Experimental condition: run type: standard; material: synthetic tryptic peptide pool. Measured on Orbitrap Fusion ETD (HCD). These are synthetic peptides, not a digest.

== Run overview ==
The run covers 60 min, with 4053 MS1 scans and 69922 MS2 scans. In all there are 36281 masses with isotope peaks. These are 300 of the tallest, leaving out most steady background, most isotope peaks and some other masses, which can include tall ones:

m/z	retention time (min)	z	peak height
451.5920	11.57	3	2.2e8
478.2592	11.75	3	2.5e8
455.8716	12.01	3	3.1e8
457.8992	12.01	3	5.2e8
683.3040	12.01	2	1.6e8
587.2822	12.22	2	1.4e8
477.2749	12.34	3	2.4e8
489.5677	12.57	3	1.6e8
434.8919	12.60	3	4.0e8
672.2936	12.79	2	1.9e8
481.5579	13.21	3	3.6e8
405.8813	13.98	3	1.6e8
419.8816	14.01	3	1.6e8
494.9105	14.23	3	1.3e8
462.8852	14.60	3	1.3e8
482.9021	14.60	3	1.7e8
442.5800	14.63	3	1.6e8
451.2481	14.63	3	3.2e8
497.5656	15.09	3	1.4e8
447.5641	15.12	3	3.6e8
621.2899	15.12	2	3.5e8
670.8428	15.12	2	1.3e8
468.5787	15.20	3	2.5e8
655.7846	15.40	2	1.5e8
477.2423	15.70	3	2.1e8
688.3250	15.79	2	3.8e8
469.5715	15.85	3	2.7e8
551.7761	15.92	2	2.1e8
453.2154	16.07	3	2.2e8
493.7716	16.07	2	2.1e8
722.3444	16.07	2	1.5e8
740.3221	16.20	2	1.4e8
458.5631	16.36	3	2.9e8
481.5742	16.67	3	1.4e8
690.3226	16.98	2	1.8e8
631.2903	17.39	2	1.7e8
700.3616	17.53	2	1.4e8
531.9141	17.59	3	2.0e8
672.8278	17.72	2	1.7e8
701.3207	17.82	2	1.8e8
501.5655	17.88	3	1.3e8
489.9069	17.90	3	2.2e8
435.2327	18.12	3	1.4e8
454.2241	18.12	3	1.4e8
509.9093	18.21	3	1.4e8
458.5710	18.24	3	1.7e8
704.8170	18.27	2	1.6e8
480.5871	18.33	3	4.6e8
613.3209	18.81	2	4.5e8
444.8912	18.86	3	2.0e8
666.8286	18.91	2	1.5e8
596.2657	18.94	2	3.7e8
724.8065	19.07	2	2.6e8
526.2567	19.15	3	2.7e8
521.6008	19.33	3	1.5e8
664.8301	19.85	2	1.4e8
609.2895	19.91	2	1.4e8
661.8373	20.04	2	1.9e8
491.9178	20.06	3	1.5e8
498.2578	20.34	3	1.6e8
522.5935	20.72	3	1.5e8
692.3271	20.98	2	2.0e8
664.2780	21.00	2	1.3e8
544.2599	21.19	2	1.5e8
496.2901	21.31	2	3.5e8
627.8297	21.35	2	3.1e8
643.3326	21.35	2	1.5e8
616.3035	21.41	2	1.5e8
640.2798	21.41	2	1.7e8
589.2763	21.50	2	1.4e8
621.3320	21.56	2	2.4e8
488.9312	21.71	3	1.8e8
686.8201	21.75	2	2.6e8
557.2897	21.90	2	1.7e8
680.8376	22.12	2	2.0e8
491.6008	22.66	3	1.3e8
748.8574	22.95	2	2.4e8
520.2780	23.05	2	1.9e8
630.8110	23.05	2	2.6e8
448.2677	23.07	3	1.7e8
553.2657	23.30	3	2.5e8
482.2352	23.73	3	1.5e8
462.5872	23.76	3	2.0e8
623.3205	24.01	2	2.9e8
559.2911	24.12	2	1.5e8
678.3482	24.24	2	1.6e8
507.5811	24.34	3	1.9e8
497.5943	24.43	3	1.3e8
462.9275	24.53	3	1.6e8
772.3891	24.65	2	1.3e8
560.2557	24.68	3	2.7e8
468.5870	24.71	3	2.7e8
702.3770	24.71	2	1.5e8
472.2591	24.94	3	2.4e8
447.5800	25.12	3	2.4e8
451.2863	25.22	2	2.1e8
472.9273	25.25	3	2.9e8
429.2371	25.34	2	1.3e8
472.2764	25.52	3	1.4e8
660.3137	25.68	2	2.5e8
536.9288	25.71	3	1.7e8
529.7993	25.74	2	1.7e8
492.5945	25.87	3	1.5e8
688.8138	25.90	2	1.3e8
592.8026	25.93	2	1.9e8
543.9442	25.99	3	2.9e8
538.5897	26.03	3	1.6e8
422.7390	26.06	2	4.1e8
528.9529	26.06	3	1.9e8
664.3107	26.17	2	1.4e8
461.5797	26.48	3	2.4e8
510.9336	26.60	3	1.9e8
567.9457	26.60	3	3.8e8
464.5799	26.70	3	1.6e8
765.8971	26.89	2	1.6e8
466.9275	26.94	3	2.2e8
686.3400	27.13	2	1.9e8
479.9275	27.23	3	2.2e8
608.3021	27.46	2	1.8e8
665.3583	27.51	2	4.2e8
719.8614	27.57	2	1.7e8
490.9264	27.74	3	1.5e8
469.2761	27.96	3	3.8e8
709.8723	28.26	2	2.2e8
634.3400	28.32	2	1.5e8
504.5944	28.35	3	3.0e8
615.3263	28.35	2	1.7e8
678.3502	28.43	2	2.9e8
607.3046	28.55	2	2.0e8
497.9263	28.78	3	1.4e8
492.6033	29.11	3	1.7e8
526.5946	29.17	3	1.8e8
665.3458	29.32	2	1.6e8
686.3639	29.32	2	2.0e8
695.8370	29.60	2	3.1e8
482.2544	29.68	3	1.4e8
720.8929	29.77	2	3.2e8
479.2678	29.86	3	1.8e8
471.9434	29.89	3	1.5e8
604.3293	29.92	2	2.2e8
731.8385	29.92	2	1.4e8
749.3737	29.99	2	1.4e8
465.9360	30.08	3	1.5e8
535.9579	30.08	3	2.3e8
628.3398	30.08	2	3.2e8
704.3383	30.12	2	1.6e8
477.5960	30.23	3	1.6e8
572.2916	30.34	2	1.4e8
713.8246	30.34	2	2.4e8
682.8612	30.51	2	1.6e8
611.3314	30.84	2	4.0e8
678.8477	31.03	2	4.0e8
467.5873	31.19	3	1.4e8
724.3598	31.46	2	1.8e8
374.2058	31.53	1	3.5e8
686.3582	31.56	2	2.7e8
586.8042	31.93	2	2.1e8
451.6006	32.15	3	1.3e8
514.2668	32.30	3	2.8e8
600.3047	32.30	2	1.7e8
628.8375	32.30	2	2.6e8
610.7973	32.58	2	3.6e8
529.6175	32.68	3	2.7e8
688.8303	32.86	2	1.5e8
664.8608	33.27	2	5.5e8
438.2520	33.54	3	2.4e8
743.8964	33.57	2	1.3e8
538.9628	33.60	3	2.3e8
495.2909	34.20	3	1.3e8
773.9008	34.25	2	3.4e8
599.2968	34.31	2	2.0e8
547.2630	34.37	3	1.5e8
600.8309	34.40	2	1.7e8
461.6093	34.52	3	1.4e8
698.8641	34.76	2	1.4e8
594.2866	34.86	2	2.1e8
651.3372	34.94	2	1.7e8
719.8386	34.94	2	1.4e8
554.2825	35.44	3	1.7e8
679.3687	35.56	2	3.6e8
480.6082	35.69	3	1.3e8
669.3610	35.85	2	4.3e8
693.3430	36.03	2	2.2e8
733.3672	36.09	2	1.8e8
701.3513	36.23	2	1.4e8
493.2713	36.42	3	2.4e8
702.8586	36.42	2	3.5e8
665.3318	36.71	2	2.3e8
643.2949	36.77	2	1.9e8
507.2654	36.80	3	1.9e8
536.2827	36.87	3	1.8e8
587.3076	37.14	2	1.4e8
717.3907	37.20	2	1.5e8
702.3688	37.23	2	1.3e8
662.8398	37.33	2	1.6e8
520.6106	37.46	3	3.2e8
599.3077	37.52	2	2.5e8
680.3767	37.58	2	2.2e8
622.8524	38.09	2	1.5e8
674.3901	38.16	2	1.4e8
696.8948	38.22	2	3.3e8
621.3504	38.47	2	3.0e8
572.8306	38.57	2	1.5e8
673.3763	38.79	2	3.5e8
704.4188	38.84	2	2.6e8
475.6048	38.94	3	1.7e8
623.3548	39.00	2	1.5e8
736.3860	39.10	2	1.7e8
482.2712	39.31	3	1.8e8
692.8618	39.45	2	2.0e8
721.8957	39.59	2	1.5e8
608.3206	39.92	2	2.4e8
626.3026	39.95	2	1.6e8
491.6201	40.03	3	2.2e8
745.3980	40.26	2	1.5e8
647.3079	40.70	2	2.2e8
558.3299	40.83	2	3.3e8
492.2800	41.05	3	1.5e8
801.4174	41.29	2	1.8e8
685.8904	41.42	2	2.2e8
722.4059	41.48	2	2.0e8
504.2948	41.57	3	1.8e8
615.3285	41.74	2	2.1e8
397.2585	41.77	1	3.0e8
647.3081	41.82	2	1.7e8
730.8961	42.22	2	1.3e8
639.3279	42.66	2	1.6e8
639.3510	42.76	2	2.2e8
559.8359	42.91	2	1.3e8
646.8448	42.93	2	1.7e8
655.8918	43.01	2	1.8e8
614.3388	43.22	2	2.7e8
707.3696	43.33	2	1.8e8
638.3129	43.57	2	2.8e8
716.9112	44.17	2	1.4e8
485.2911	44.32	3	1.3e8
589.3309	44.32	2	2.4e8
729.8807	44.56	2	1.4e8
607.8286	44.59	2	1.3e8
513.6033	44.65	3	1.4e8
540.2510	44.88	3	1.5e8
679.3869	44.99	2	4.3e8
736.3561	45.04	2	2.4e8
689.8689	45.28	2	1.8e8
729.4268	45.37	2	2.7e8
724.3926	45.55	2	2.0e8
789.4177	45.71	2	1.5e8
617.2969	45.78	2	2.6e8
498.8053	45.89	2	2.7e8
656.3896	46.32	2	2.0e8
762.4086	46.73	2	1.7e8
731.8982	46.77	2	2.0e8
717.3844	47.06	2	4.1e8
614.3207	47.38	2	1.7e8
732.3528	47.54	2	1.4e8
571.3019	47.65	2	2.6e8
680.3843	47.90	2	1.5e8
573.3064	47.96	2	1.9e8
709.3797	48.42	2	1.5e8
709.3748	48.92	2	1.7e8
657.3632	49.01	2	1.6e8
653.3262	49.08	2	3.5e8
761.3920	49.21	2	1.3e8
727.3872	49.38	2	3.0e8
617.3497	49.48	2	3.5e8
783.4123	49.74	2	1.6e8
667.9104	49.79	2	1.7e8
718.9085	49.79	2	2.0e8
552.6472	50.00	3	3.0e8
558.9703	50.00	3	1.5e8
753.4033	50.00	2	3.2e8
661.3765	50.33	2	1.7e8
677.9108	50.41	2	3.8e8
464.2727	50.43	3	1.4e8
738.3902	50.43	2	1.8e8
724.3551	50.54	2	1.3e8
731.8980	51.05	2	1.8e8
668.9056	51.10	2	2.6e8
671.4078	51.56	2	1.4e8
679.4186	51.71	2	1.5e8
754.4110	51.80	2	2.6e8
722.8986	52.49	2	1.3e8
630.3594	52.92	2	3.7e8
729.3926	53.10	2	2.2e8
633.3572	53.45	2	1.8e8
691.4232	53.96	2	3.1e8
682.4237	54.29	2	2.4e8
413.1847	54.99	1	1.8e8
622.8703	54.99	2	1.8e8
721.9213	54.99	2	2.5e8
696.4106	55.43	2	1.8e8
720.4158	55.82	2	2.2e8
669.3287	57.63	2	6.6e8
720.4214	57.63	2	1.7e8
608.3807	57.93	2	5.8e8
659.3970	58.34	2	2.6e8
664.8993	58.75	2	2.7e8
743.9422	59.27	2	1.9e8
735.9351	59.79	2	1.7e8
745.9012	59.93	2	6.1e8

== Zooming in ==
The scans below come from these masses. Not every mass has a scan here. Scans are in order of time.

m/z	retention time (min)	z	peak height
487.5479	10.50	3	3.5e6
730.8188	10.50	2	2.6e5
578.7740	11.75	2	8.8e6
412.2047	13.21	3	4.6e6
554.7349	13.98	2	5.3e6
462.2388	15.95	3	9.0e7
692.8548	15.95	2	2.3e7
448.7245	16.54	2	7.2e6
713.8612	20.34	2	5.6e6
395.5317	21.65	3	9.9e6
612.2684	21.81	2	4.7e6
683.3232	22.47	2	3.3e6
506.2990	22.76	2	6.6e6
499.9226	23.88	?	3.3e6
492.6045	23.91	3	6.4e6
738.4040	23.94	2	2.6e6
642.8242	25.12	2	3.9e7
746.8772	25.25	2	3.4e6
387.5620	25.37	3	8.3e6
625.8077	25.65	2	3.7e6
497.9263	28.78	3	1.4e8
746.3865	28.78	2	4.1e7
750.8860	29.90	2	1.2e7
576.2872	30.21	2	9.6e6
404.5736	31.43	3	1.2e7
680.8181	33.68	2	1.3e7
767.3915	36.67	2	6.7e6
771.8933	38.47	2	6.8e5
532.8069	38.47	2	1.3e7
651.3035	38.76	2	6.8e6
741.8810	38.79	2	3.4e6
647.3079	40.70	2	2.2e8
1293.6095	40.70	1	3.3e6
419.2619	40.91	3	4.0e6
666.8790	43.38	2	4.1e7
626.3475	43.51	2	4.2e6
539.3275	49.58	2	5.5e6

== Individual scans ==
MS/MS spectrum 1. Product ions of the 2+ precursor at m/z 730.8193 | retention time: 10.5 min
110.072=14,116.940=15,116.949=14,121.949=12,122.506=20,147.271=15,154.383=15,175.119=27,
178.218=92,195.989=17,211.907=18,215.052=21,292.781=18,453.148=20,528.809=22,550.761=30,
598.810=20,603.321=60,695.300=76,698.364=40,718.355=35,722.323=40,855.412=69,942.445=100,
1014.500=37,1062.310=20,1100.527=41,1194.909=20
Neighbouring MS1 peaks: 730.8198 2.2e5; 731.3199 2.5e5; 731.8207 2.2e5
Peptide: AC[Carbamidomethyl]ESASHDNQSVR (prob. 99%)
Fragment annotation: Imm-H = 110.07, y1 = 175.12, y10^2 = 550.76, y5 = 603.32, y12^2 = 695.30, y6 = 718.36, y7 = 855.41, y8 = 942.45, y10 = 1100.53

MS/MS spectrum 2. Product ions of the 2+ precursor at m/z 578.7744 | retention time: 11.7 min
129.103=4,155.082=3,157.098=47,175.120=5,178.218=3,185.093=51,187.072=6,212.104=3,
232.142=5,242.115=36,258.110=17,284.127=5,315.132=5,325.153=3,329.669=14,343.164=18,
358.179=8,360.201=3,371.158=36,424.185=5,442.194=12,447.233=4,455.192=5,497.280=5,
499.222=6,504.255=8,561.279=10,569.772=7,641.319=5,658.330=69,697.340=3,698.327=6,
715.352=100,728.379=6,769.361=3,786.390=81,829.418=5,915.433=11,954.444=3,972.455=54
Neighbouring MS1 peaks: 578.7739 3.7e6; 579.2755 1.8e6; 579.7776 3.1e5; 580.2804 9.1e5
Peptide: [Delta:H(2)C(2)]-SAGEAGPGGSQGR (prob. 85%)
Fragment annotation: internal GP = 155.08, a2 = 157.10, y1 = 175.12, b2 = 185.09, internal GE = 187.07, internal GPG = 212.10, y2 = 232.14, b3 = 242.12, internal AGE = 258.11, internal GEAG = 315.13, y7^2 = 329.67, a4 = 343.16, y8^2 = 358.18, y3 = 360.20, b4 = 371.16, b5-18 = 424.19, b5 = 442.19, y4 = 447.23, b6 = 499.22, y5 = 504.26, y6 = 561.28, p-18^2 = 569.77, y7 = 658.33, y8-18 = 697.34, y8-17 = 698.33, y8 = 715.35, y9-17 = 769.36, y9 = 786.39, y10 = 915.43, y11-18 = 954.44, y11 = 972.46

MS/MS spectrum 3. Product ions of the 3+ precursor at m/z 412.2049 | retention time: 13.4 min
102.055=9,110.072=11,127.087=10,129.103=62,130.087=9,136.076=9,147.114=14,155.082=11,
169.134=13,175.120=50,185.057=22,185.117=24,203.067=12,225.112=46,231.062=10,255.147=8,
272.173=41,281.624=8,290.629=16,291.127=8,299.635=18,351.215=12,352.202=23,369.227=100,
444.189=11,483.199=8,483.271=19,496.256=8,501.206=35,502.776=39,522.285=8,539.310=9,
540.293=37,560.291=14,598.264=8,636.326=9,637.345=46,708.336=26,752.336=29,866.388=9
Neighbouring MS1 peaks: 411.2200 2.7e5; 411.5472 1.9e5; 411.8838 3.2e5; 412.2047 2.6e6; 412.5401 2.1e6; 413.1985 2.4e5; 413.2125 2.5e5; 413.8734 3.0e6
Peptide: DDGRGPPGNPPR (prob. 99%)
Fragment annotation: internal GP-28 = 127.09, internal GP = 155.08, y1 = 175.12, y3^2 = 185.12, a2 = 203.07, b2 = 231.06, y2-17 = 255.15, y2 = 272.17, b6-18^2 = 290.63, b6-18^2 M+1 = 291.13, b6^2 = 299.64, y3-18 = 351.22, y3-17 = 352.20, y3 = 369.23, b4 = 444.19, b5-18 = 483.20, y4 = 483.27, b5 = 501.21, y10^2 = 502.78, y5 = 540.29, y11^2 = 560.29, b6 = 598.26, y6 = 637.35, b8 = 752.34, b9 = 866.39

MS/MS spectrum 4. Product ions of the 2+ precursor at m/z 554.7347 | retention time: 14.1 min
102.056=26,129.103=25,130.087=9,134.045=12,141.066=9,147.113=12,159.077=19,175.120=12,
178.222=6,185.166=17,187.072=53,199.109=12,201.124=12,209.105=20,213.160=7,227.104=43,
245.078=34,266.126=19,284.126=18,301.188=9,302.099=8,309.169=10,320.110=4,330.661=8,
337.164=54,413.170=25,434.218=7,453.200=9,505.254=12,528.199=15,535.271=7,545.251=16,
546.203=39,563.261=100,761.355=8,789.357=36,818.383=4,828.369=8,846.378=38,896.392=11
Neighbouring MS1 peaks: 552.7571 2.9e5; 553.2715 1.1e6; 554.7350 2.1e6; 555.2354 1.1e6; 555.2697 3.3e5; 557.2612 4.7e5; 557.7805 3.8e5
Peptide: AHGAPEPEGED (prob. 99%)
Fragment annotation: Imm-E = 102.06, y1 = 134.05, internal EG-28 = 159.08, internal EG = 187.07, internal PE-28 = 199.11, b2 = 209.11, internal PE = 227.10, y2-18 = 245.08, b3 = 266.13, internal PEG = 284.13, y3-18 = 302.10, a4 = 309.17, y3 = 320.11, b7^2 = 330.66, b4 = 337.16, internal EPEG = 413.17, b5 = 434.22, internal PEPE = 453.20, y5-18 = 528.20, a6 = 535.27, b6-18 = 545.25, y5 = 546.20, b6 = 563.26, a8 = 761.36, b8 = 789.36, a9 = 818.38, b9-18 = 828.37, b9 = 846.38

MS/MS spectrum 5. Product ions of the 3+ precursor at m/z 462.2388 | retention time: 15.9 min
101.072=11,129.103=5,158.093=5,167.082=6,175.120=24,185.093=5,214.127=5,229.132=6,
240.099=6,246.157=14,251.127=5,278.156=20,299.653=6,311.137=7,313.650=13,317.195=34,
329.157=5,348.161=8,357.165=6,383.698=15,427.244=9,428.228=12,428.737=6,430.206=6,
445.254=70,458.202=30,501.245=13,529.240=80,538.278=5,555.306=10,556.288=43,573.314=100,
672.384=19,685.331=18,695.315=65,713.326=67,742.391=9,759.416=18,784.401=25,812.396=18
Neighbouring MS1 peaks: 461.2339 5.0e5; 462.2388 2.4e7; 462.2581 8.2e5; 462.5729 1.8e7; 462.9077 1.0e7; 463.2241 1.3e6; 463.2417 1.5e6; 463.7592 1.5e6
Peptide: GRDEAPSVQQAAR (prob. 99%)
Fragment annotation: Imm-Q = 101.07, y1-17 = 158.09, internal PS-18 = 167.08, y1 = 175.12, internal PS = 185.09, y2-17 = 229.13, y2 = 246.16, b6^2 = 313.65, y3 = 317.20, b3 = 329.16, b7-18^2 = 348.16, b7^2 = 357.17, y4-18 = 427.24, y4-17 = 428.23, y8^2 = 428.74, a4 = 430.21, y4 = 445.25, b4 = 458.20, a5 = 501.25, b5 = 529.24, y5-17 = 556.29, y5 = 573.31, y6 = 672.38, a7 = 685.33, b7-18 = 695.32, b7 = 713.33, y7-17 = 742.39, y7 = 759.42, a8 = 784.40, b8 = 812.40

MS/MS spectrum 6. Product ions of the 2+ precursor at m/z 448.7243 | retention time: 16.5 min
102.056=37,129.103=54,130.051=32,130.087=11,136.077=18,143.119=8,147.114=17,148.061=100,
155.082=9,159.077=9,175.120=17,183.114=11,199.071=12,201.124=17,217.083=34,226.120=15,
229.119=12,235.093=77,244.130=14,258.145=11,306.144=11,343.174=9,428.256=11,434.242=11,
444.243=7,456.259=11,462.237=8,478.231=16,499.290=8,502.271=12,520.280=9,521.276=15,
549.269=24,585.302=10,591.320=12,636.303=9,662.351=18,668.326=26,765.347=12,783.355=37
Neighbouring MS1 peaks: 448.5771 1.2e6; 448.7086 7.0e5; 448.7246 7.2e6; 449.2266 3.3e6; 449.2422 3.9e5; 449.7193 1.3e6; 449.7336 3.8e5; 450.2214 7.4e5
Peptide: LDKYAASE (prob. 99%)
Fragment annotation: Imm-E = 102.06, y1-18 = 130.05, Imm-Y = 136.08, y1 = 148.06, internal AS = 159.08, a2 = 201.12, y2-18 = 217.08, b2 = 229.12, y2 = 235.09, internal DK = 244.13, internal YAA = 306.14, internal KYAA = 434.24, internal DKYA = 478.23, b4-18 = 502.27, b4 = 520.28, b5 = 591.32, b6 = 662.35, y6 = 668.33, y7-18 = 765.35, y7 = 783.36

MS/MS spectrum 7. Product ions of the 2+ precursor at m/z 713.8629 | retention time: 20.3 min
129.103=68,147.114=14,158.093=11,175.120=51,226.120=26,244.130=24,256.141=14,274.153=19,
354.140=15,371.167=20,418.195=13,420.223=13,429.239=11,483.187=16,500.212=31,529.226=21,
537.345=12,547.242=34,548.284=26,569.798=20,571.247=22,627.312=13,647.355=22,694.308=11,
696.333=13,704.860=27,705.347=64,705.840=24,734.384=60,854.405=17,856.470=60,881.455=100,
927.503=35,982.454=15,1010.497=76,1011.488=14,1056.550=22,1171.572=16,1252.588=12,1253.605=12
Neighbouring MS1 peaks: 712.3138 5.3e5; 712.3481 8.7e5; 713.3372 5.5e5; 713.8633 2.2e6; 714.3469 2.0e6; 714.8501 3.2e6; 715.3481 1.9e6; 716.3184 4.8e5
Against scan 5, this peptide measures about 42.02 Da heavier. Recurring here: that scan's y1. Shifted by that mass: scan 5's b3 to 371.17, b4 to 500.21, b5 to 571.25, b8 to 854.41.
Peptide: [Acetyl]-GRDEAPSVQQAAR (prob. 75%)
Fragment annotation: y1-17 = 158.09, y1 = 175.12, b2 = 256.14, b3-17 = 354.14, b3 = 371.17, y8-17^2 = 420.22, b4-17 = 483.19, b4 = 500.21, b10-17^2 = 547.24, b5 = 571.25, p-18^2 = 704.86, p-17^2 = 705.35, p-17^2 M+1 = 705.84, b8 = 854.41, y8 = 856.47, y9 = 927.50, b9 = 982.45, y10 = 1056.55, y11 = 1171.57, b12 = 1252.59, b12 M+1 = 1253.61

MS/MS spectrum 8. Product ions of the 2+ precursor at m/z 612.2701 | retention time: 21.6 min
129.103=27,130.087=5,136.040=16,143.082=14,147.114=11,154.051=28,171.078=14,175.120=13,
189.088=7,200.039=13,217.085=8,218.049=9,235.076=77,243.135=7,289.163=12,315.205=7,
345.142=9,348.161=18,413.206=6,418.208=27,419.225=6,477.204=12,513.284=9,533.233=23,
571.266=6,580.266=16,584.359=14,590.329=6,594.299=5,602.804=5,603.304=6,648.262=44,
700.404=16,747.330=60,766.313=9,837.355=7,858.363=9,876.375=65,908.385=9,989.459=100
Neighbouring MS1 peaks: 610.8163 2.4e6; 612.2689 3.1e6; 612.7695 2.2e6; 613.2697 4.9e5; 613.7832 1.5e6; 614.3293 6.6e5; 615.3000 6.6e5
Peptide: SM[Oxidation]LEVDDEGGR (prob. 99%)
Fragment annotation: b2-64 = 171.08, y1 = 175.12, b2 = 235.08, internal LE = 243.14, y3 = 289.16, b3 = 348.16, b4-64 = 413.21, y4 = 418.21, b4 = 477.20, y5 = 533.23, p-64^2 = 580.27, y6 = 648.26, y7 = 747.33, y8-18 = 858.36, y8 = 876.38, y9 = 989.46

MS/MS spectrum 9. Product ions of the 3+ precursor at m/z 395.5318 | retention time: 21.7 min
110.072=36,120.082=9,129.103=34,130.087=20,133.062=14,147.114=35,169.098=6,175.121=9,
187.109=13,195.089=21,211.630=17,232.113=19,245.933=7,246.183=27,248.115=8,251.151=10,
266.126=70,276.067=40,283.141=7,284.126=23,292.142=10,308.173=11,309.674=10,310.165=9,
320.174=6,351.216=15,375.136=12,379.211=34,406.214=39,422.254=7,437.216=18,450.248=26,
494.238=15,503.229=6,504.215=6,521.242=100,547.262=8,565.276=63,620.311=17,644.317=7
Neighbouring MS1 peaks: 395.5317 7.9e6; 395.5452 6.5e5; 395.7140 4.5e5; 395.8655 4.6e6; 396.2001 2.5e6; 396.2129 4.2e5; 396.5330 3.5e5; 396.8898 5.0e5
Peptide: AGHLADVDC[Carbamidomethyl]VK (prob. 99%)
Fragment annotation: Imm-H = 110.07, y1-18 = 129.10, y1-17 = 130.09, y1 = 147.11, internal GH = 195.09, y2 = 246.18, b3-18 = 248.12, internal HL = 251.15, b3 = 266.13, internal DC[Carbamidomethyl] = 276.07, b6^2 = 283.14, internal GHL = 308.17, a4 = 351.22, internal VDC[Carbamidomethyl] = 375.14, b4 = 379.21, y3 = 406.21, a5 = 422.25, internal HLAD = 437.22, b5 = 450.25, y4-18 = 503.23, y4-17 = 504.22, y4 = 521.24, b6-18 = 547.26, b6 = 565.28, y5 = 620.31

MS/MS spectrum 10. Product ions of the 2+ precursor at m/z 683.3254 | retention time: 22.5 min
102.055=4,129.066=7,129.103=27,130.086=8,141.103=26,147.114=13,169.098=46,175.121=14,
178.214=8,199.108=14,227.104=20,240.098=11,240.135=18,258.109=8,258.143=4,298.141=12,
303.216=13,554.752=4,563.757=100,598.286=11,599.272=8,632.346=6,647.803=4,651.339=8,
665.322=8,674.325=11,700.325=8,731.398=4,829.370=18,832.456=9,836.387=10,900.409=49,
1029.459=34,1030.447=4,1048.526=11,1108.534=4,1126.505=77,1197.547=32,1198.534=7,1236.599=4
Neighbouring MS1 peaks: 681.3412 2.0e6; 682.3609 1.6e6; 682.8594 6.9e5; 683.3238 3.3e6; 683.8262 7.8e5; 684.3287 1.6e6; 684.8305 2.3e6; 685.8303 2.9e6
Peptide: APAPEAED[Dehydrated]EEVAR (prob. 40%) or APAPEAEDEE[Dehydrated]VAR (prob. 25%) or APAPEAEDE[Dehydrated]EVAR (prob. 20%)
The doubt is over which residue is modified.
Fragment annotation for the leading candidate: Imm-E = 102.06, a2 = 141.10, b2 = 169.10, y1 = 175.12, internal PE-28 = 199.11, internal PE = 227.10, b3 = 240.14, internal APE = 298.14, y10-18^2 = 554.75, y10^2 = 563.76, y11^2 = 599.27, y12^2 = 647.80, p-18^2 = 674.33, y6 = 700.33, y7 = 829.37, y8 = 900.41, y9 = 1029.46, y9 M+1 = 1030.45, y10 = 1126.51, y11 = 1197.55, y11 M+1 = 1198.53

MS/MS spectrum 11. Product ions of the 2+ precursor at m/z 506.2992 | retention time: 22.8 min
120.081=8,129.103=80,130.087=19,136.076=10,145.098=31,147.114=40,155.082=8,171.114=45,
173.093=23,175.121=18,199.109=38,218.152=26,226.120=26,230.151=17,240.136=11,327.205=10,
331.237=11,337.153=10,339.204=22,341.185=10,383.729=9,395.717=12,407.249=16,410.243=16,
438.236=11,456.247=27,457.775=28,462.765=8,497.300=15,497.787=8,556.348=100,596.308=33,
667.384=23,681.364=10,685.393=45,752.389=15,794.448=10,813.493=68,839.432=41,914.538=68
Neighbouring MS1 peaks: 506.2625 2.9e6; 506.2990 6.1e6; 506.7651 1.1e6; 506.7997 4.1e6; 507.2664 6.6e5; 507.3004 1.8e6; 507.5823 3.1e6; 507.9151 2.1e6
Peptide: PTKEPQIAK (prob. 99%)
Fragment annotation: y1-18 = 129.10, y1-17 = 130.09, y1 = 147.11, a2 = 171.11, b2 = 199.11, y2 = 218.15, internal PQ = 226.12, y4^2 = 230.15, b3 = 327.21, y3 = 331.24, internal PQI = 339.20, b6^2 = 341.19, y7^2 = 407.25, internal PQIA = 410.24, b4-18 = 438.24, b4 = 456.25, y8^2 = 457.78, p-18^2 = 497.30, p-17^2 = 497.79, y5 = 556.35, y6-18 = 667.38, b6 = 681.36, y6 = 685.39, b7 = 794.45, y7 = 813.49, y8 = 914.54

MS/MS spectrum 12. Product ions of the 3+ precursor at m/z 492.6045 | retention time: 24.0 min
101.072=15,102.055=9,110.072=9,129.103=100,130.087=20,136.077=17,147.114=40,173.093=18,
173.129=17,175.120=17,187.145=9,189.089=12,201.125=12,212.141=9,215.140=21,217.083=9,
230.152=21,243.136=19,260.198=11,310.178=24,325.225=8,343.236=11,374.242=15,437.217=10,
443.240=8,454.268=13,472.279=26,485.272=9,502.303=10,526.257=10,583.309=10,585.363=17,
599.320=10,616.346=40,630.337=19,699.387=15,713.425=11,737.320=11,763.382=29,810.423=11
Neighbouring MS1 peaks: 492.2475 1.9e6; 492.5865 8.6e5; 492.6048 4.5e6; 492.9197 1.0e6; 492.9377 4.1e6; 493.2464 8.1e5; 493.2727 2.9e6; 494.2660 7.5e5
Peptide: TKLELQM[Oxidation]NQNIK (prob. 99%)
Fragment annotation: Imm-Q = 101.07, Imm-E = 102.06, y1-18 = 129.10, y1-17 = 130.09, y1 = 147.11, b2-18 = 212.14, internal LE-28 = 215.14, b2 = 230.15, internal LE = 243.14, y2 = 260.20, b3-18 = 325.23, b3 = 343.24, y3 = 374.24, b4-18 = 454.27, b4 = 472.28, y4-17 = 485.27, y4 = 502.30, b5 = 585.36, y5-17 = 599.32, y5 = 616.35, y6-64 = 699.39, b6 = 713.43, y6 = 763.38

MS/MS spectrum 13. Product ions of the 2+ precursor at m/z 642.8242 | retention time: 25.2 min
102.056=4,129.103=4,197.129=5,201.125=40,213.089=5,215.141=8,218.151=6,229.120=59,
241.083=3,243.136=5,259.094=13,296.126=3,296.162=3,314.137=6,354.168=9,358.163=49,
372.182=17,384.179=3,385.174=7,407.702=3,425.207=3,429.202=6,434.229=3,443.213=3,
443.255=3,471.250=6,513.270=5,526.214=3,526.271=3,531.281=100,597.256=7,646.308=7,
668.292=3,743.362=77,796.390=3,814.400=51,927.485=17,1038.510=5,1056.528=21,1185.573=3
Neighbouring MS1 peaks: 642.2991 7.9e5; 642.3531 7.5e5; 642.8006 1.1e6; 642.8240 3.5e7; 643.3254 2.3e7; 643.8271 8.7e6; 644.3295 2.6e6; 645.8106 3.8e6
Peptide: VEEIAPDPSEAK (prob. 99%)
Fragment annotation: Imm-E = 102.06, y1-18 = 129.10, a2 = 201.13, internal PD = 213.09, internal EI-28 = 215.14, y2 = 218.15, b2 = 229.12, internal EE-18 = 241.08, internal EI = 243.14, internal EE = 259.09, internal PSE-18 = 296.13, internal PSE = 314.14, b3 = 358.16, y7^2 = 372.18, internal PSEA = 385.17, y8^2 = 407.70, y4 = 434.23, internal EEIA = 443.21, a4 = 443.26, b4 = 471.25, y5-18 = 513.27, internal PDPSE = 526.21, y5 = 531.28, internal PDPSEA = 597.26, y6 = 646.31, y7 = 743.36, y8-18 = 796.39, y8 = 814.40, y9 = 927.49, y10-18 = 1038.51, y10 = 1056.53, y11 = 1185.57

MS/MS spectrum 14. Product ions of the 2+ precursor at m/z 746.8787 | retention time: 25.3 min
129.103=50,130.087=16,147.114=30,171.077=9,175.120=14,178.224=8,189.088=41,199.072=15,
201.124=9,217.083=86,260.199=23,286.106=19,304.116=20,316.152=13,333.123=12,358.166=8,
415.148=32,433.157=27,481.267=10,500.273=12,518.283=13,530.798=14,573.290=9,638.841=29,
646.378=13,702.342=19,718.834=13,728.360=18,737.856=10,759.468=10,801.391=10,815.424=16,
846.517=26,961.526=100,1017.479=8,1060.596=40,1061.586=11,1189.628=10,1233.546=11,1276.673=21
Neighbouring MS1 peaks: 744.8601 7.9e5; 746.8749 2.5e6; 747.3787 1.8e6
Peptide: SESEVN[Deamidated]SLKEEIK (prob. 99%)
Fragment annotation: y1-18 = 129.10, y1-17 = 130.09, y1 = 147.11, a2 = 189.09, b2-18 = 199.07, internal SL = 201.12, b2 = 217.08, y2 = 260.20, b3-18 = 286.11, b3 = 304.12, internal SEV = 316.15, b4-18 = 415.15, b4 = 433.16, y8^2 = 481.27, y4-18 = 500.27, y4 = 518.28, y9^2 = 530.80, y11^2 = 638.84, y5 = 646.38, p-18^2 = 737.86, y6 = 759.47, y8 = 961.53, y9 = 1060.60, y9 M+1 = 1061.59, y10 = 1189.63, b11 = 1233.55, y11 = 1276.67

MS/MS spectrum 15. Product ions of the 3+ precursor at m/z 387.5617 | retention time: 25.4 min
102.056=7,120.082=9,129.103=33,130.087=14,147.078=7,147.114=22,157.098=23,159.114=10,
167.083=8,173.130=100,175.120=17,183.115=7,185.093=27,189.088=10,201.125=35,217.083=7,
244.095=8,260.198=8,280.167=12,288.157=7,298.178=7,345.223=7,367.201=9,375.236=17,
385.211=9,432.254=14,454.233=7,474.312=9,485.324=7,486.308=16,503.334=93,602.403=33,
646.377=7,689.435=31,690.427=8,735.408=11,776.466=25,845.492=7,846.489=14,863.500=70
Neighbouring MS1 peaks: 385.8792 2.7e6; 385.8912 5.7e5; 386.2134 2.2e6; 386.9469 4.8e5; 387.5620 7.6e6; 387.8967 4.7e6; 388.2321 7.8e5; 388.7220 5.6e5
Peptide: PSISSSVSRLK (prob. 99%)
Fragment annotation: y1-18 = 129.10, y1-17 = 130.09, y1 = 147.11, a2 = 157.10, b2-18 = 167.08, internal SI-28 = 173.13, internal SI-18 = 183.12, b2 = 185.09, internal SI = 201.13, y2 = 260.20, b3-18 = 280.17, internal SIS = 288.16, b3 = 298.18, y6^2 = 345.22, b4-18 = 367.20, b4 = 385.21, y8^2 = 432.25, b5-18 = 454.23, y4-18 = 485.32, y4-17 = 486.31, y4 = 503.33, y5 = 602.40, y6 = 689.44, y6 M+1 = 690.43, y7 = 776.47, y8-18 = 845.49, y8 = 863.50

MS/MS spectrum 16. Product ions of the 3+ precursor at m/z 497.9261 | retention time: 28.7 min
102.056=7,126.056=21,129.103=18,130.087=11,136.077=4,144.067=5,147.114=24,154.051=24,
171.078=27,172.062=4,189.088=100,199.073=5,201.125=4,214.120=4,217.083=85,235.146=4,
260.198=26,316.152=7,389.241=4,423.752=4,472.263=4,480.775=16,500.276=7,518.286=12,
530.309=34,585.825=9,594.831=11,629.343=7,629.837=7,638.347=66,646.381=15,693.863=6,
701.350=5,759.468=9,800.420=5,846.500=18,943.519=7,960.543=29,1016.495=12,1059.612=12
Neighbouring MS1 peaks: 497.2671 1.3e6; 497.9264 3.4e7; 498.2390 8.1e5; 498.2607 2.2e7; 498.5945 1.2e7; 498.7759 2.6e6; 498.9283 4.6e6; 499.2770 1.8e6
Against scan 14, the neutral mass is about 0.99 Da lighter. The peaks in common include scan 14's b2, y1, y2, y4, y5 and y6. Shifted by that mass, divided by the ion's charge: that scan's y8 to 960.54, y8^2 to 480.78, y9 to 1059.61, y9^2 to 530.31, y11^2 to 638.35.
Peptide: SESEVNSLKEEIK (prob. 99%)
Fragment annotation: Imm-E = 102.06, y1-18 = 129.10, y1-17 = 130.09, y1 = 147.11, a2 = 189.09, b2-18 = 199.07, internal SL = 201.13, internal VN = 214.12, b2 = 217.08, y2 = 260.20, internal SEV = 316.15, y3 = 389.24, y7^2 = 423.75, y8-17^2 = 472.26, y8^2 = 480.78, y4-18 = 500.28, y4 = 518.29, y9^2 = 530.31, y10-18^2 = 585.83, y10^2 = 594.83, y11-17^2 = 629.84, y11^2 = 638.35, y5 = 646.38, y12-18^2 = 693.86, y6 = 759.47, y7 = 846.50, y8-17 = 943.52, y8 = 960.54, y9 = 1059.61

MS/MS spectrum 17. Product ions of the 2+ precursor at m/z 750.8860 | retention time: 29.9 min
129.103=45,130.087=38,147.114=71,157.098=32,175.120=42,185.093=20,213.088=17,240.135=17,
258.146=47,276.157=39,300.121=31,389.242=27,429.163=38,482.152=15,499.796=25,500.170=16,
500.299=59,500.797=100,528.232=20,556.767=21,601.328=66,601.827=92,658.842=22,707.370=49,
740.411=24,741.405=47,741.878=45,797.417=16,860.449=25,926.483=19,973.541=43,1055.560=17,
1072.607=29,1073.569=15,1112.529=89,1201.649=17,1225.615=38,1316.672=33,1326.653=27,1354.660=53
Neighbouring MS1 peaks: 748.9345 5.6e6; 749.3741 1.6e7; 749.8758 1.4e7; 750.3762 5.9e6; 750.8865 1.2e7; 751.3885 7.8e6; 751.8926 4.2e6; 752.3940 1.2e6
Peptide: SPDEVLREGELEK (prob. 99%)
Fragment annotation: y1-18 = 129.10, y1-17 = 130.09, y1 = 147.11, a2 = 157.10, b2 = 185.09, internal PD = 213.09, y2-18 = 258.15, y2 = 276.16, b3 = 300.12, y3 = 389.24, b4 = 429.16, b5 = 528.23, b10^2 = 556.77, y10^2 = 601.33, y10^2 M+1 = 601.83, y11^2 = 658.84, y12^2 = 707.37, p-18^2 = 741.88, b7 = 797.42, y7 = 860.45, y8 = 973.54, y9 = 1072.61, b10 = 1112.53, y10 = 1201.65, b11 = 1225.62, y11 = 1316.67, a12 = 1326.65, b12 = 1354.66

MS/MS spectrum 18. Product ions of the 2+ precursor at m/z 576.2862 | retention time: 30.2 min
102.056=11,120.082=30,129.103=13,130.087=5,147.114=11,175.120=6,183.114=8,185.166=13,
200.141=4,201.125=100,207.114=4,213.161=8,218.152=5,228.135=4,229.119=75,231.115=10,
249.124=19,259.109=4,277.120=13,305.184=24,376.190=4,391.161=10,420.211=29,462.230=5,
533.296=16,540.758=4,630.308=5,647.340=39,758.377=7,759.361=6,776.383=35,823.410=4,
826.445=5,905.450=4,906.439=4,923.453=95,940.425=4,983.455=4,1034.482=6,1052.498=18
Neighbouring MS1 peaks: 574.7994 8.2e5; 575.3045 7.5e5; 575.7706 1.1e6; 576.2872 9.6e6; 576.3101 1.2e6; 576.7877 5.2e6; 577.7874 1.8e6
Peptide: VEFENIDSAK (prob. 99%)
Fragment annotation: Imm-E = 102.06, Imm-F = 120.08, y1-18 = 129.10, y1-17 = 130.09, y1 = 147.11, y2-18 = 200.14, a2 = 201.13, y2 = 218.15, internal NI = 228.14, b2 = 229.12, internal EF-28 = 249.12, internal EF-18 = 259.11, internal EF = 277.12, y3 = 305.18, b3 = 376.19, internal FEN = 391.16, y4 = 420.21, y8^2 = 462.23, y5 = 533.30, y6-17 = 630.31, y6 = 647.34, y7-18 = 758.38, y7-17 = 759.36, y7 = 776.38, y8-18 = 905.45, y8-18 M+1 = 906.44, y8 = 923.45, y9-18 = 1034.48, y9 = 1052.50

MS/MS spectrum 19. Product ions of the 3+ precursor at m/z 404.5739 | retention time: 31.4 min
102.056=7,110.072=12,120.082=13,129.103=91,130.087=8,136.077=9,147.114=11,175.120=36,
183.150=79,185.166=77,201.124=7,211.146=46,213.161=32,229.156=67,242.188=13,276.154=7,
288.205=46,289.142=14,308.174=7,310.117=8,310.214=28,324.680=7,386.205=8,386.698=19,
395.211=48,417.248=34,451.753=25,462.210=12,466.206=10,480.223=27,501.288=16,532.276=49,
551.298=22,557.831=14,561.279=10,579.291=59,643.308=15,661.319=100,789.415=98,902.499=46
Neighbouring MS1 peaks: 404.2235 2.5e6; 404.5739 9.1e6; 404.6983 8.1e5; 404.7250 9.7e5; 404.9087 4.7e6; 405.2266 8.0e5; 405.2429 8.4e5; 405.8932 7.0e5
Peptide: PLVIKEDELR (prob. 99%)
Fragment annotation: Imm-E = 102.06, y1 = 175.12, a2 = 183.15, internal LV-28 = 185.17, b2 = 211.15, internal LV = 213.16, internal IK = 242.19, y2 = 288.21, b3 = 310.21, y6-18^2 = 386.21, y6-17^2 = 386.70, y6^2 = 395.21, y3 = 417.25, y7^2 = 451.75, y8^2 = 501.29, y4 = 532.28, y9^2 = 557.83, y5-18 = 643.31, y5 = 661.32, y6 = 789.42, y7 = 902.50

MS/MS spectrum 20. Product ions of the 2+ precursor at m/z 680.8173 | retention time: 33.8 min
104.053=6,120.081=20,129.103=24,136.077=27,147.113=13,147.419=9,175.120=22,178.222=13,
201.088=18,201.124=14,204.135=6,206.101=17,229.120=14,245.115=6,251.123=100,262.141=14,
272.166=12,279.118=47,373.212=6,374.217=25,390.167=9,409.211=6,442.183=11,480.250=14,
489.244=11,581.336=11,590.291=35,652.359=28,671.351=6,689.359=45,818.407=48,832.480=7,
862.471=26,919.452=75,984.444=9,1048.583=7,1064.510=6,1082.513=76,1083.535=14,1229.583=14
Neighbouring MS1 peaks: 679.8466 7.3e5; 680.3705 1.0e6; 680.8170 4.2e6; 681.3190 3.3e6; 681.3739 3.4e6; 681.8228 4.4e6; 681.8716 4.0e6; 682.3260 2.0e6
Peptide: MFYTEVTDAQR (prob. 99%)
Fragment annotation: Imm-M = 104.05, Imm-F = 120.08, Imm-Y = 136.08, y1 = 175.12, internal VT = 201.12, internal EV = 229.12, a2 = 251.12, b2 = 279.12, y3 = 374.22, b3 = 442.18, y4 = 489.24, y5 = 590.29, y6-18 = 671.35, y6 = 689.36, y7 = 818.41, y8 = 919.45, y9-18 = 1064.51, y9 = 1082.51, y10 = 1229.58

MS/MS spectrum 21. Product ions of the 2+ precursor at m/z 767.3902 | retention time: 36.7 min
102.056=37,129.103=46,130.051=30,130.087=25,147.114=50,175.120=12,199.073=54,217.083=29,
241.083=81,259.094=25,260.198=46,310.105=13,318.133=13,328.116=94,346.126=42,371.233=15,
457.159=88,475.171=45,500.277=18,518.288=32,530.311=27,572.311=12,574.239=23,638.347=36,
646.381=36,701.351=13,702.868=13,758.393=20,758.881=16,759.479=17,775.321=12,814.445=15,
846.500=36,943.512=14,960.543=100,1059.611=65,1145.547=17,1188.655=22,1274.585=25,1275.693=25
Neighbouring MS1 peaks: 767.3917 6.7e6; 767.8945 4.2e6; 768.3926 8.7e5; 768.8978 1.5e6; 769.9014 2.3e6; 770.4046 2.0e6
Compared with scan 16, this peptide measures about 42.01 Da heavier. The peaks in common include scan 16's y2, y4, y5, y7, y8, y9, y9^2 and y11^2. Moved by the same mass: scan 16's b2 to 259.09.
Peptide: [Acetyl]-SESEVNSLKEEIK (prob. 90%)
Fragment annotation: a1 = 102.06, y1-18 = 129.10, b1 = 130.05, y1-17 = 130.09, y1 = 147.11, internal ES-18 = 199.07, internal ES = 217.08, b2-18 = 241.08, b2 = 259.09, y2 = 260.20, a3 = 318.13, b3-18 = 328.12, b3 = 346.13, y3-18 = 371.23, b4-18 = 457.16, b4 = 475.17, y4-18 = 500.28, y4 = 518.29, y9^2 = 530.31, b5 = 574.24, y11^2 = 638.35, y5 = 646.38, y12^2 = 702.87, p-18^2 = 758.39, p-17^2 = 758.88, b7 = 775.32, y7 = 846.50, y8-17 = 943.51, y8 = 960.54, y9 = 1059.61, b10 = 1145.55, y10 = 1188.66, b11 = 1274.59, y11 = 1275.69

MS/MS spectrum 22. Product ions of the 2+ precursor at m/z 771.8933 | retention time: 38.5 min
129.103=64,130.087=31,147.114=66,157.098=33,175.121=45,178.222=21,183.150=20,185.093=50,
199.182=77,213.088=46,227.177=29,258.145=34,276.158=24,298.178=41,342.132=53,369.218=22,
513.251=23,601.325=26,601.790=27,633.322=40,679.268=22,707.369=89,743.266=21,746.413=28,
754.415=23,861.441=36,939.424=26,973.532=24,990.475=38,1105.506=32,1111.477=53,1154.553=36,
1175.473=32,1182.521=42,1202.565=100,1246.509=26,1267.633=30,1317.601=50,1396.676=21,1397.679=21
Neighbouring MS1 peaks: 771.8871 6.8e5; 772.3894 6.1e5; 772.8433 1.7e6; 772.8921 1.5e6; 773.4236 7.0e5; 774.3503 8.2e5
Against scan 17, the neutral mass is about 42.01 Da heavier. The peaks in common include that scan's y1, y2, y8, y10^2 and y12^2. Shifted by that mass: that scan's b3 to 342.13, b10 to 1154.55, b11 to 1267.63, b12 to 1396.68.
Peptide: [Acetyl]-SPDEVLREGELEK (prob. 85%)
Fragment annotation: y1-18 = 129.10, y1-17 = 130.09, y1 = 147.11, y2-18 = 258.15, y2 = 276.16, b3 = 342.13, b9^2 = 513.25, y10^2 = 601.33, y12^2 = 707.37, y8 = 973.53, b10 = 1154.55, b11 = 1267.63, b12 = 1396.68, b12 M+1 = 1397.68

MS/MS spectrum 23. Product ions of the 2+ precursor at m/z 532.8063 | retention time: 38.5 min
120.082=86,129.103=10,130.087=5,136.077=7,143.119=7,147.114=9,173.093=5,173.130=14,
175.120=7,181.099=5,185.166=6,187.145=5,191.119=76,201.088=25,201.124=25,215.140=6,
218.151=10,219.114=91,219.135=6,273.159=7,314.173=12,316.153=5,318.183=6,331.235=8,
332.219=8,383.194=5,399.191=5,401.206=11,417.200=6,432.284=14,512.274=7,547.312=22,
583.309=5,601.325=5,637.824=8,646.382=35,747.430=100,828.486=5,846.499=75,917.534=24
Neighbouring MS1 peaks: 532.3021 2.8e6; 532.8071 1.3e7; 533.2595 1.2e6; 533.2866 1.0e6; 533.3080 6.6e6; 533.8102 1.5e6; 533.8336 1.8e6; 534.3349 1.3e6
Peptide: FAVTVDTLAK (prob. 99%)
Fragment annotation: Imm-F = 120.08, y1-18 = 129.10, y1-17 = 130.09, y1 = 147.11, internal TL-28 = 187.15, a2 = 191.12, y2-17 = 201.12, internal TL = 215.14, y2 = 218.15, b2 = 219.11, internal TVD = 316.15, b3 = 318.18, y3 = 331.24, internal DTLA = 401.21, internal TVDT = 417.20, y4 = 432.28, y5 = 547.31, y6 = 646.38, y7 = 747.43, y8-18 = 828.49, y8 = 846.50, y9 = 917.53

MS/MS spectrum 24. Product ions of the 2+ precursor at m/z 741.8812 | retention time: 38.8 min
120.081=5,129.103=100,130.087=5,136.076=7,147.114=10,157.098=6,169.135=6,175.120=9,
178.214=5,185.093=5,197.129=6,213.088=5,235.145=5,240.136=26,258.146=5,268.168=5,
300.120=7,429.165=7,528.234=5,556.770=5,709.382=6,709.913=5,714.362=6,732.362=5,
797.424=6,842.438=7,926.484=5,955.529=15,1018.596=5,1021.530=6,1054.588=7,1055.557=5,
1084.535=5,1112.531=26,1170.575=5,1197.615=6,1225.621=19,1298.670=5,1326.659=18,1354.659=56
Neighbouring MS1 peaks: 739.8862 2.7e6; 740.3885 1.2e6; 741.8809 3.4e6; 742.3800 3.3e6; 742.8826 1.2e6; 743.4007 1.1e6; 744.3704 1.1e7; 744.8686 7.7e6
Against scan 17, this peptide measures about 18.01 Da lighter. The peaks in common include scan 17's b3, b4, b5, b7, b10, b10^2, b11 and y1. Moved by the same mass: that scan's y2 to 258.15, y7 to 842.44, y8 to 955.53, y9 to 1054.59, y11 to 1298.67.
Peptide: SPDEVLREGELE[Dehydrated]K (prob. 90%)
Fragment annotation: y1-18 = 129.10, y1-17 = 130.09, y1 = 147.11, a2 = 157.10, b2 = 185.09, y2-18 = 240.14, y2 = 258.15, b3 = 300.12, b4 = 429.17, b5 = 528.23, b10^2 = 556.77, b7 = 797.42, y7 = 842.44, y8 = 955.53, y9 = 1054.59, a10 = 1084.54, b10 = 1112.53, a11 = 1197.62, b11 = 1225.62, y11 = 1298.67

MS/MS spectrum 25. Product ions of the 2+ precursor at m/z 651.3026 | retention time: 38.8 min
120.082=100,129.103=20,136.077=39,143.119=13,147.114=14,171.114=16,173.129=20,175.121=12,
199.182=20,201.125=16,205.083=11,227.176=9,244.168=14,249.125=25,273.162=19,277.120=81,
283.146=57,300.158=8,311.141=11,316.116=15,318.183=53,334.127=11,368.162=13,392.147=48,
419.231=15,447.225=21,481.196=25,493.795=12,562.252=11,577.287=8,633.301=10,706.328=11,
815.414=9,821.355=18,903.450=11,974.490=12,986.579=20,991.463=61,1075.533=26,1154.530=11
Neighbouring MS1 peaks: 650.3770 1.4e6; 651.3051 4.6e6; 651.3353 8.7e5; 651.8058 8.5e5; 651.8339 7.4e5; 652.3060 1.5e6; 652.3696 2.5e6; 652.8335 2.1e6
Peptide: FYGLDESDLDK (prob. 99%)
Fragment annotation: Imm-F = 120.08, y1-18 = 129.10, Imm-Y = 136.08, y1 = 147.11, a2 = 283.15, b2 = 311.14, b3 = 368.16, y5 = 577.29, y6 = 706.33, y7 = 821.36, y9 = 991.46, y10 = 1154.53

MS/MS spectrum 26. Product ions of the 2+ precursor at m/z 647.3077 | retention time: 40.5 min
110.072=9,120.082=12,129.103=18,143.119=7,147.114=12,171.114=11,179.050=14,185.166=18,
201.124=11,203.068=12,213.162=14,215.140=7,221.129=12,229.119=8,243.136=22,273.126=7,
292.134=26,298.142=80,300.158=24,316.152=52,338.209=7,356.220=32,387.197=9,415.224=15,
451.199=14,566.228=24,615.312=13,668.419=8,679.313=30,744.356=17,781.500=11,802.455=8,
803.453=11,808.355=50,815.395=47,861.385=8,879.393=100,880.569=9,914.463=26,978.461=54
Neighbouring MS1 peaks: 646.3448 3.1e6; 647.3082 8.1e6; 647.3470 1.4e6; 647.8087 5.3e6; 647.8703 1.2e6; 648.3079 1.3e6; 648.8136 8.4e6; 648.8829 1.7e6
Peptide: DSIVAELDREM[Oxidation] (prob. 99%)
Fragment annotation: internal VA-28 = 143.12, internal VA = 171.11, internal IV-28 = 185.17, internal SI = 201.12, b2 = 203.07, internal IV = 213.16, internal EL-28 = 215.14, internal LD = 229.12, internal EL = 243.14, b3-18 = 298.14, internal VAE = 300.16, b3 = 316.15, y3-64 = 387.20, b4 = 415.22, y3 = 451.20, y4 = 566.23, y5-64 = 615.31, y5 = 679.31, y6-64 = 744.36, y6 = 808.36, y7-64 = 815.40, y7-18 = 861.39, y7 = 879.39, y8-64 = 914.46, y8 = 978.46

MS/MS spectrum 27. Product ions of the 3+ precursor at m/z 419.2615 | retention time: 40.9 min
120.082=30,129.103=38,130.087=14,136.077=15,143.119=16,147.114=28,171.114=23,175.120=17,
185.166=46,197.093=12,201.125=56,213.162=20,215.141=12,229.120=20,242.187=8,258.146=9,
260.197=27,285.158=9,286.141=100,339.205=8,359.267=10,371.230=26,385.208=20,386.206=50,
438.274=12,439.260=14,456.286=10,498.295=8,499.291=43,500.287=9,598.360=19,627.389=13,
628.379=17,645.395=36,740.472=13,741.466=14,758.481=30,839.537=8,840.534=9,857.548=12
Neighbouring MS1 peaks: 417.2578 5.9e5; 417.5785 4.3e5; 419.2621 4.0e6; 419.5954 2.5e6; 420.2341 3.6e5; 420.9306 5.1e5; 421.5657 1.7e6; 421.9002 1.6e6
Peptide: KEVVATLLPSAK (prob. 90%)
Fragment annotation: y1-18 = 129.10, y1-17 = 130.09, y1 = 147.11, y2-17 = 201.13, b2 = 258.15, b3-18 = 339.21, b7^2 = 371.23, y4-17 = 385.21, b4-18 = 438.27, b4-17 = 439.26, b4 = 456.29, y5-17 = 498.30, b6 = 628.38, b7 = 741.47

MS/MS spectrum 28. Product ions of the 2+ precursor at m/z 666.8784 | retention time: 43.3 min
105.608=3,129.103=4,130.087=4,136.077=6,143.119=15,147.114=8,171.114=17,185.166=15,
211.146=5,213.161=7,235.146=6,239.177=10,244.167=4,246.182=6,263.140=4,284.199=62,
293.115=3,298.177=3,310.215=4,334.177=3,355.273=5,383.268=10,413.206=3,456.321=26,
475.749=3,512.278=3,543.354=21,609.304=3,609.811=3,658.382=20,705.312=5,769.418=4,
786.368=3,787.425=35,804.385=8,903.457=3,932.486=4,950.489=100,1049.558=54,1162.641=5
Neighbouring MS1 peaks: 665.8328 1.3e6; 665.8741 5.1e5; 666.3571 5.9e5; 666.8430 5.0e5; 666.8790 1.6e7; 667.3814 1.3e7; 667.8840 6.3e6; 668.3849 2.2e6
Peptide: GLIVYEDSPLVK (prob. 99%)
Fragment annotation: y1-18 = 129.10, y1-17 = 130.09, Imm-Y = 136.08, a2 = 143.12, y1 = 147.11, b2 = 171.11, internal IV-28 = 185.17, internal PL = 211.15, internal IV = 213.16, internal VY-28 = 235.15, y2 = 246.18, internal VY = 263.14, b3 = 284.20, internal YE = 293.12, internal SPL = 298.18, internal PLV = 310.22, a4 = 355.27, b4 = 383.27, internal DSPL = 413.21, y4 = 456.32, y8^2 = 475.75, y5 = 543.35, y6 = 658.38, y7-18 = 769.42, y7 = 787.43, y8-18 = 932.49, y8 = 950.49, y9 = 1049.56, y10 = 1162.64

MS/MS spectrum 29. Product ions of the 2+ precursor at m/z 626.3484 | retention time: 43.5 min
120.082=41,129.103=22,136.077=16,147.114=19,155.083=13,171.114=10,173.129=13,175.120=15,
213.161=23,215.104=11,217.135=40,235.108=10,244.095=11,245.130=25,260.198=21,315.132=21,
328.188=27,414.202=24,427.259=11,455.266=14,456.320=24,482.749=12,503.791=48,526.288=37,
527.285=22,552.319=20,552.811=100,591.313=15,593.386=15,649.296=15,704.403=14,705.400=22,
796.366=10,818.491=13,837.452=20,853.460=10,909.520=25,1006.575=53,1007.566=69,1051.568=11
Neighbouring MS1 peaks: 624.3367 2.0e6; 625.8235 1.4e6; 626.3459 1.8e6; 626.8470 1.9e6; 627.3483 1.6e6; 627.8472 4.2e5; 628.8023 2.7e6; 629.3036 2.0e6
Peptide: FPGIEDHPVLK (prob. 90%)
Fragment annotation: Imm-F = 120.08, y1-18 = 129.10, y1 = 147.11, internal PG = 155.08, internal GI = 171.11, internal VL = 213.16, a2 = 217.14, b2 = 245.13, y2 = 260.20, y4 = 456.32, y10^2 = 552.81, y5 = 593.39, internal PGIEDH = 649.30, b7 = 796.37, y7 = 837.45, y9 = 1007.57

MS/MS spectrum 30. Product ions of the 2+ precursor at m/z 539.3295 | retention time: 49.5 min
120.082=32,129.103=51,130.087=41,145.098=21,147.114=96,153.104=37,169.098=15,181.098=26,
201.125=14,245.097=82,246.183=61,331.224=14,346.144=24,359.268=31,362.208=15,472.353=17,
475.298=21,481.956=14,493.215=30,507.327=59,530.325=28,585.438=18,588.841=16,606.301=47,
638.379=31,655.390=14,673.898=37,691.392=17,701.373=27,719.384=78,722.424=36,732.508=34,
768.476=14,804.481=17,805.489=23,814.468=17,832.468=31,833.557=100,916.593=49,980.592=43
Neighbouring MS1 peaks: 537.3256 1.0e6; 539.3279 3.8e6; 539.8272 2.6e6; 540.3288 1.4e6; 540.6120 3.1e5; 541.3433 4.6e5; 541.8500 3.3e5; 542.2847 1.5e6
Peptide: PM[Oxidation]TFLLLVK (prob. 90%)
Fragment annotation: Imm-F = 120.08, y1-18 = 129.10, y1-17 = 130.09, y1 = 147.11, b2-64 = 181.10, b2 = 245.10, y2 = 246.18, b3 = 346.14, y3 = 359.27, internal TFL = 362.21, y4 = 472.35, internal TFLL = 475.30, b4 = 493.22, p-64^2 = 507.33, p-18^2 = 530.33, y5 = 585.44, b5 = 606.30, b6-64 = 655.39, a6 = 691.39, b6-18 = 701.37, b6 = 719.38, y6 = 732.51, b7-64 = 768.48, a7 = 804.48, b7 = 832.47, y7 = 833.56, y8-64 = 916.59, y8 = 980.59

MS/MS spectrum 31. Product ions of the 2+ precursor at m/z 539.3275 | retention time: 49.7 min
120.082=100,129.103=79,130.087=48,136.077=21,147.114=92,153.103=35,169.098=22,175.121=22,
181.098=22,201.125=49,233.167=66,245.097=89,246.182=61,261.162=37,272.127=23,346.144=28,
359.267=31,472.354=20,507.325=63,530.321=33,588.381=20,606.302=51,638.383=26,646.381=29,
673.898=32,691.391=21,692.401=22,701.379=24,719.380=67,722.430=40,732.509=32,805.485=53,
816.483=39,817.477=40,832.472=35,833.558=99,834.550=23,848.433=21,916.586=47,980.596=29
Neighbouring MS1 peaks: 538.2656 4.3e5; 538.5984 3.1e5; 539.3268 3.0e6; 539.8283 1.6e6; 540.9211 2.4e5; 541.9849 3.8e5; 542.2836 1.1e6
Same precursor as scan 30 and at about the same time. Shared peaks include that scan's b7, y1, y2, y3, y4, y6, y7 and y8.
Peptide: PM[Oxidation]TFLLLVK (prob. 99%)
Fragment annotation: Imm-F = 120.08, y1-18 = 129.10, y1-17 = 130.09, y1 = 147.11, b2-64 = 181.10, internal FL-28 = 233.17, b2 = 245.10, y2 = 246.18, internal FL = 261.16, b3 = 346.14, y3 = 359.27, y4 = 472.35, p-64^2 = 507.33, p-18^2 = 530.32, b5 = 606.30, a6 = 691.39, b6-18 = 701.38, b6 = 719.38, y6 = 732.51, b7 = 832.47, y7 = 833.56, y7 M+1 = 834.55, y8-64 = 916.59, y8 = 980.60

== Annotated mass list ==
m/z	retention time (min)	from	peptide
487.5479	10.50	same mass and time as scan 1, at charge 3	AC[Carbamidomethyl]ESASHDNQSVR
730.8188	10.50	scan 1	AC[Carbamidomethyl]ESASHDNQSVR
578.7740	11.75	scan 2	[Delta:H(2)C(2)]-SAGEAGPGGSQGR
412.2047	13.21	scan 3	DDGRGPPGNPPR
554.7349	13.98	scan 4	AHGAPEPEGED
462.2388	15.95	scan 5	GRDEAPSVQQAAR
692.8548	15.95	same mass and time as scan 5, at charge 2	GRDEAPSVQQAAR
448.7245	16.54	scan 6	LDKYAASE
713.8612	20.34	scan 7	[Acetyl]-GRDEAPSVQQAAR (uncertain)
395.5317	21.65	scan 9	AGHLADVDC[Carbamidomethyl]VK
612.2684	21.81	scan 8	SM[Oxidation]LEVDDEGGR
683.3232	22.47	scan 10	APAPEAED[Dehydrated]EEVAR (site uncertain)
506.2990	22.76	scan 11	PTKEPQIAK
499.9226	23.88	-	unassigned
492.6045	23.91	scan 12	TKLELQM[Oxidation]NQNIK
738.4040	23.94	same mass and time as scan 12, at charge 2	TKLELQM[Oxidation]NQNIK
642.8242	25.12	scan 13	VEEIAPDPSEAK
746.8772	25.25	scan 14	SESEVN[Deamidated]SLKEEIK
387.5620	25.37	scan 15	PSISSSVSRLK
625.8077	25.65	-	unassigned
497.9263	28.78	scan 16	SESEVNSLKEEIK
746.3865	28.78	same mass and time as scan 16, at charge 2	SESEVNSLKEEIK
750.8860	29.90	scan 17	SPDEVLREGELEK
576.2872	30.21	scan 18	VEFENIDSAK
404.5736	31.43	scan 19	PLVIKEDELR
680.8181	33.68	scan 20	MFYTEVTDAQR
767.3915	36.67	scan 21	[Acetyl]-SESEVNSLKEEIK
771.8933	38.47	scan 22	[Acetyl]-SPDEVLREGELEK
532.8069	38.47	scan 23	FAVTVDTLAK
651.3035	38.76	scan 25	FYGLDESDLDK
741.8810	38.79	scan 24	SPDEVLREGELE[Dehydrated]K
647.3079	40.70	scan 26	DSIVAELDREM[Oxidation]
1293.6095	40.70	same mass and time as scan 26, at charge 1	DSIVAELDREM[Oxidation]
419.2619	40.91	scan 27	KEVVATLLPSAK
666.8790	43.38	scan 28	GLIVYEDSPLVK
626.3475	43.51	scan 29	FPGIEDHPVLK
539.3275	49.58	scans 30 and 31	PM[Oxidation]TFLLLVK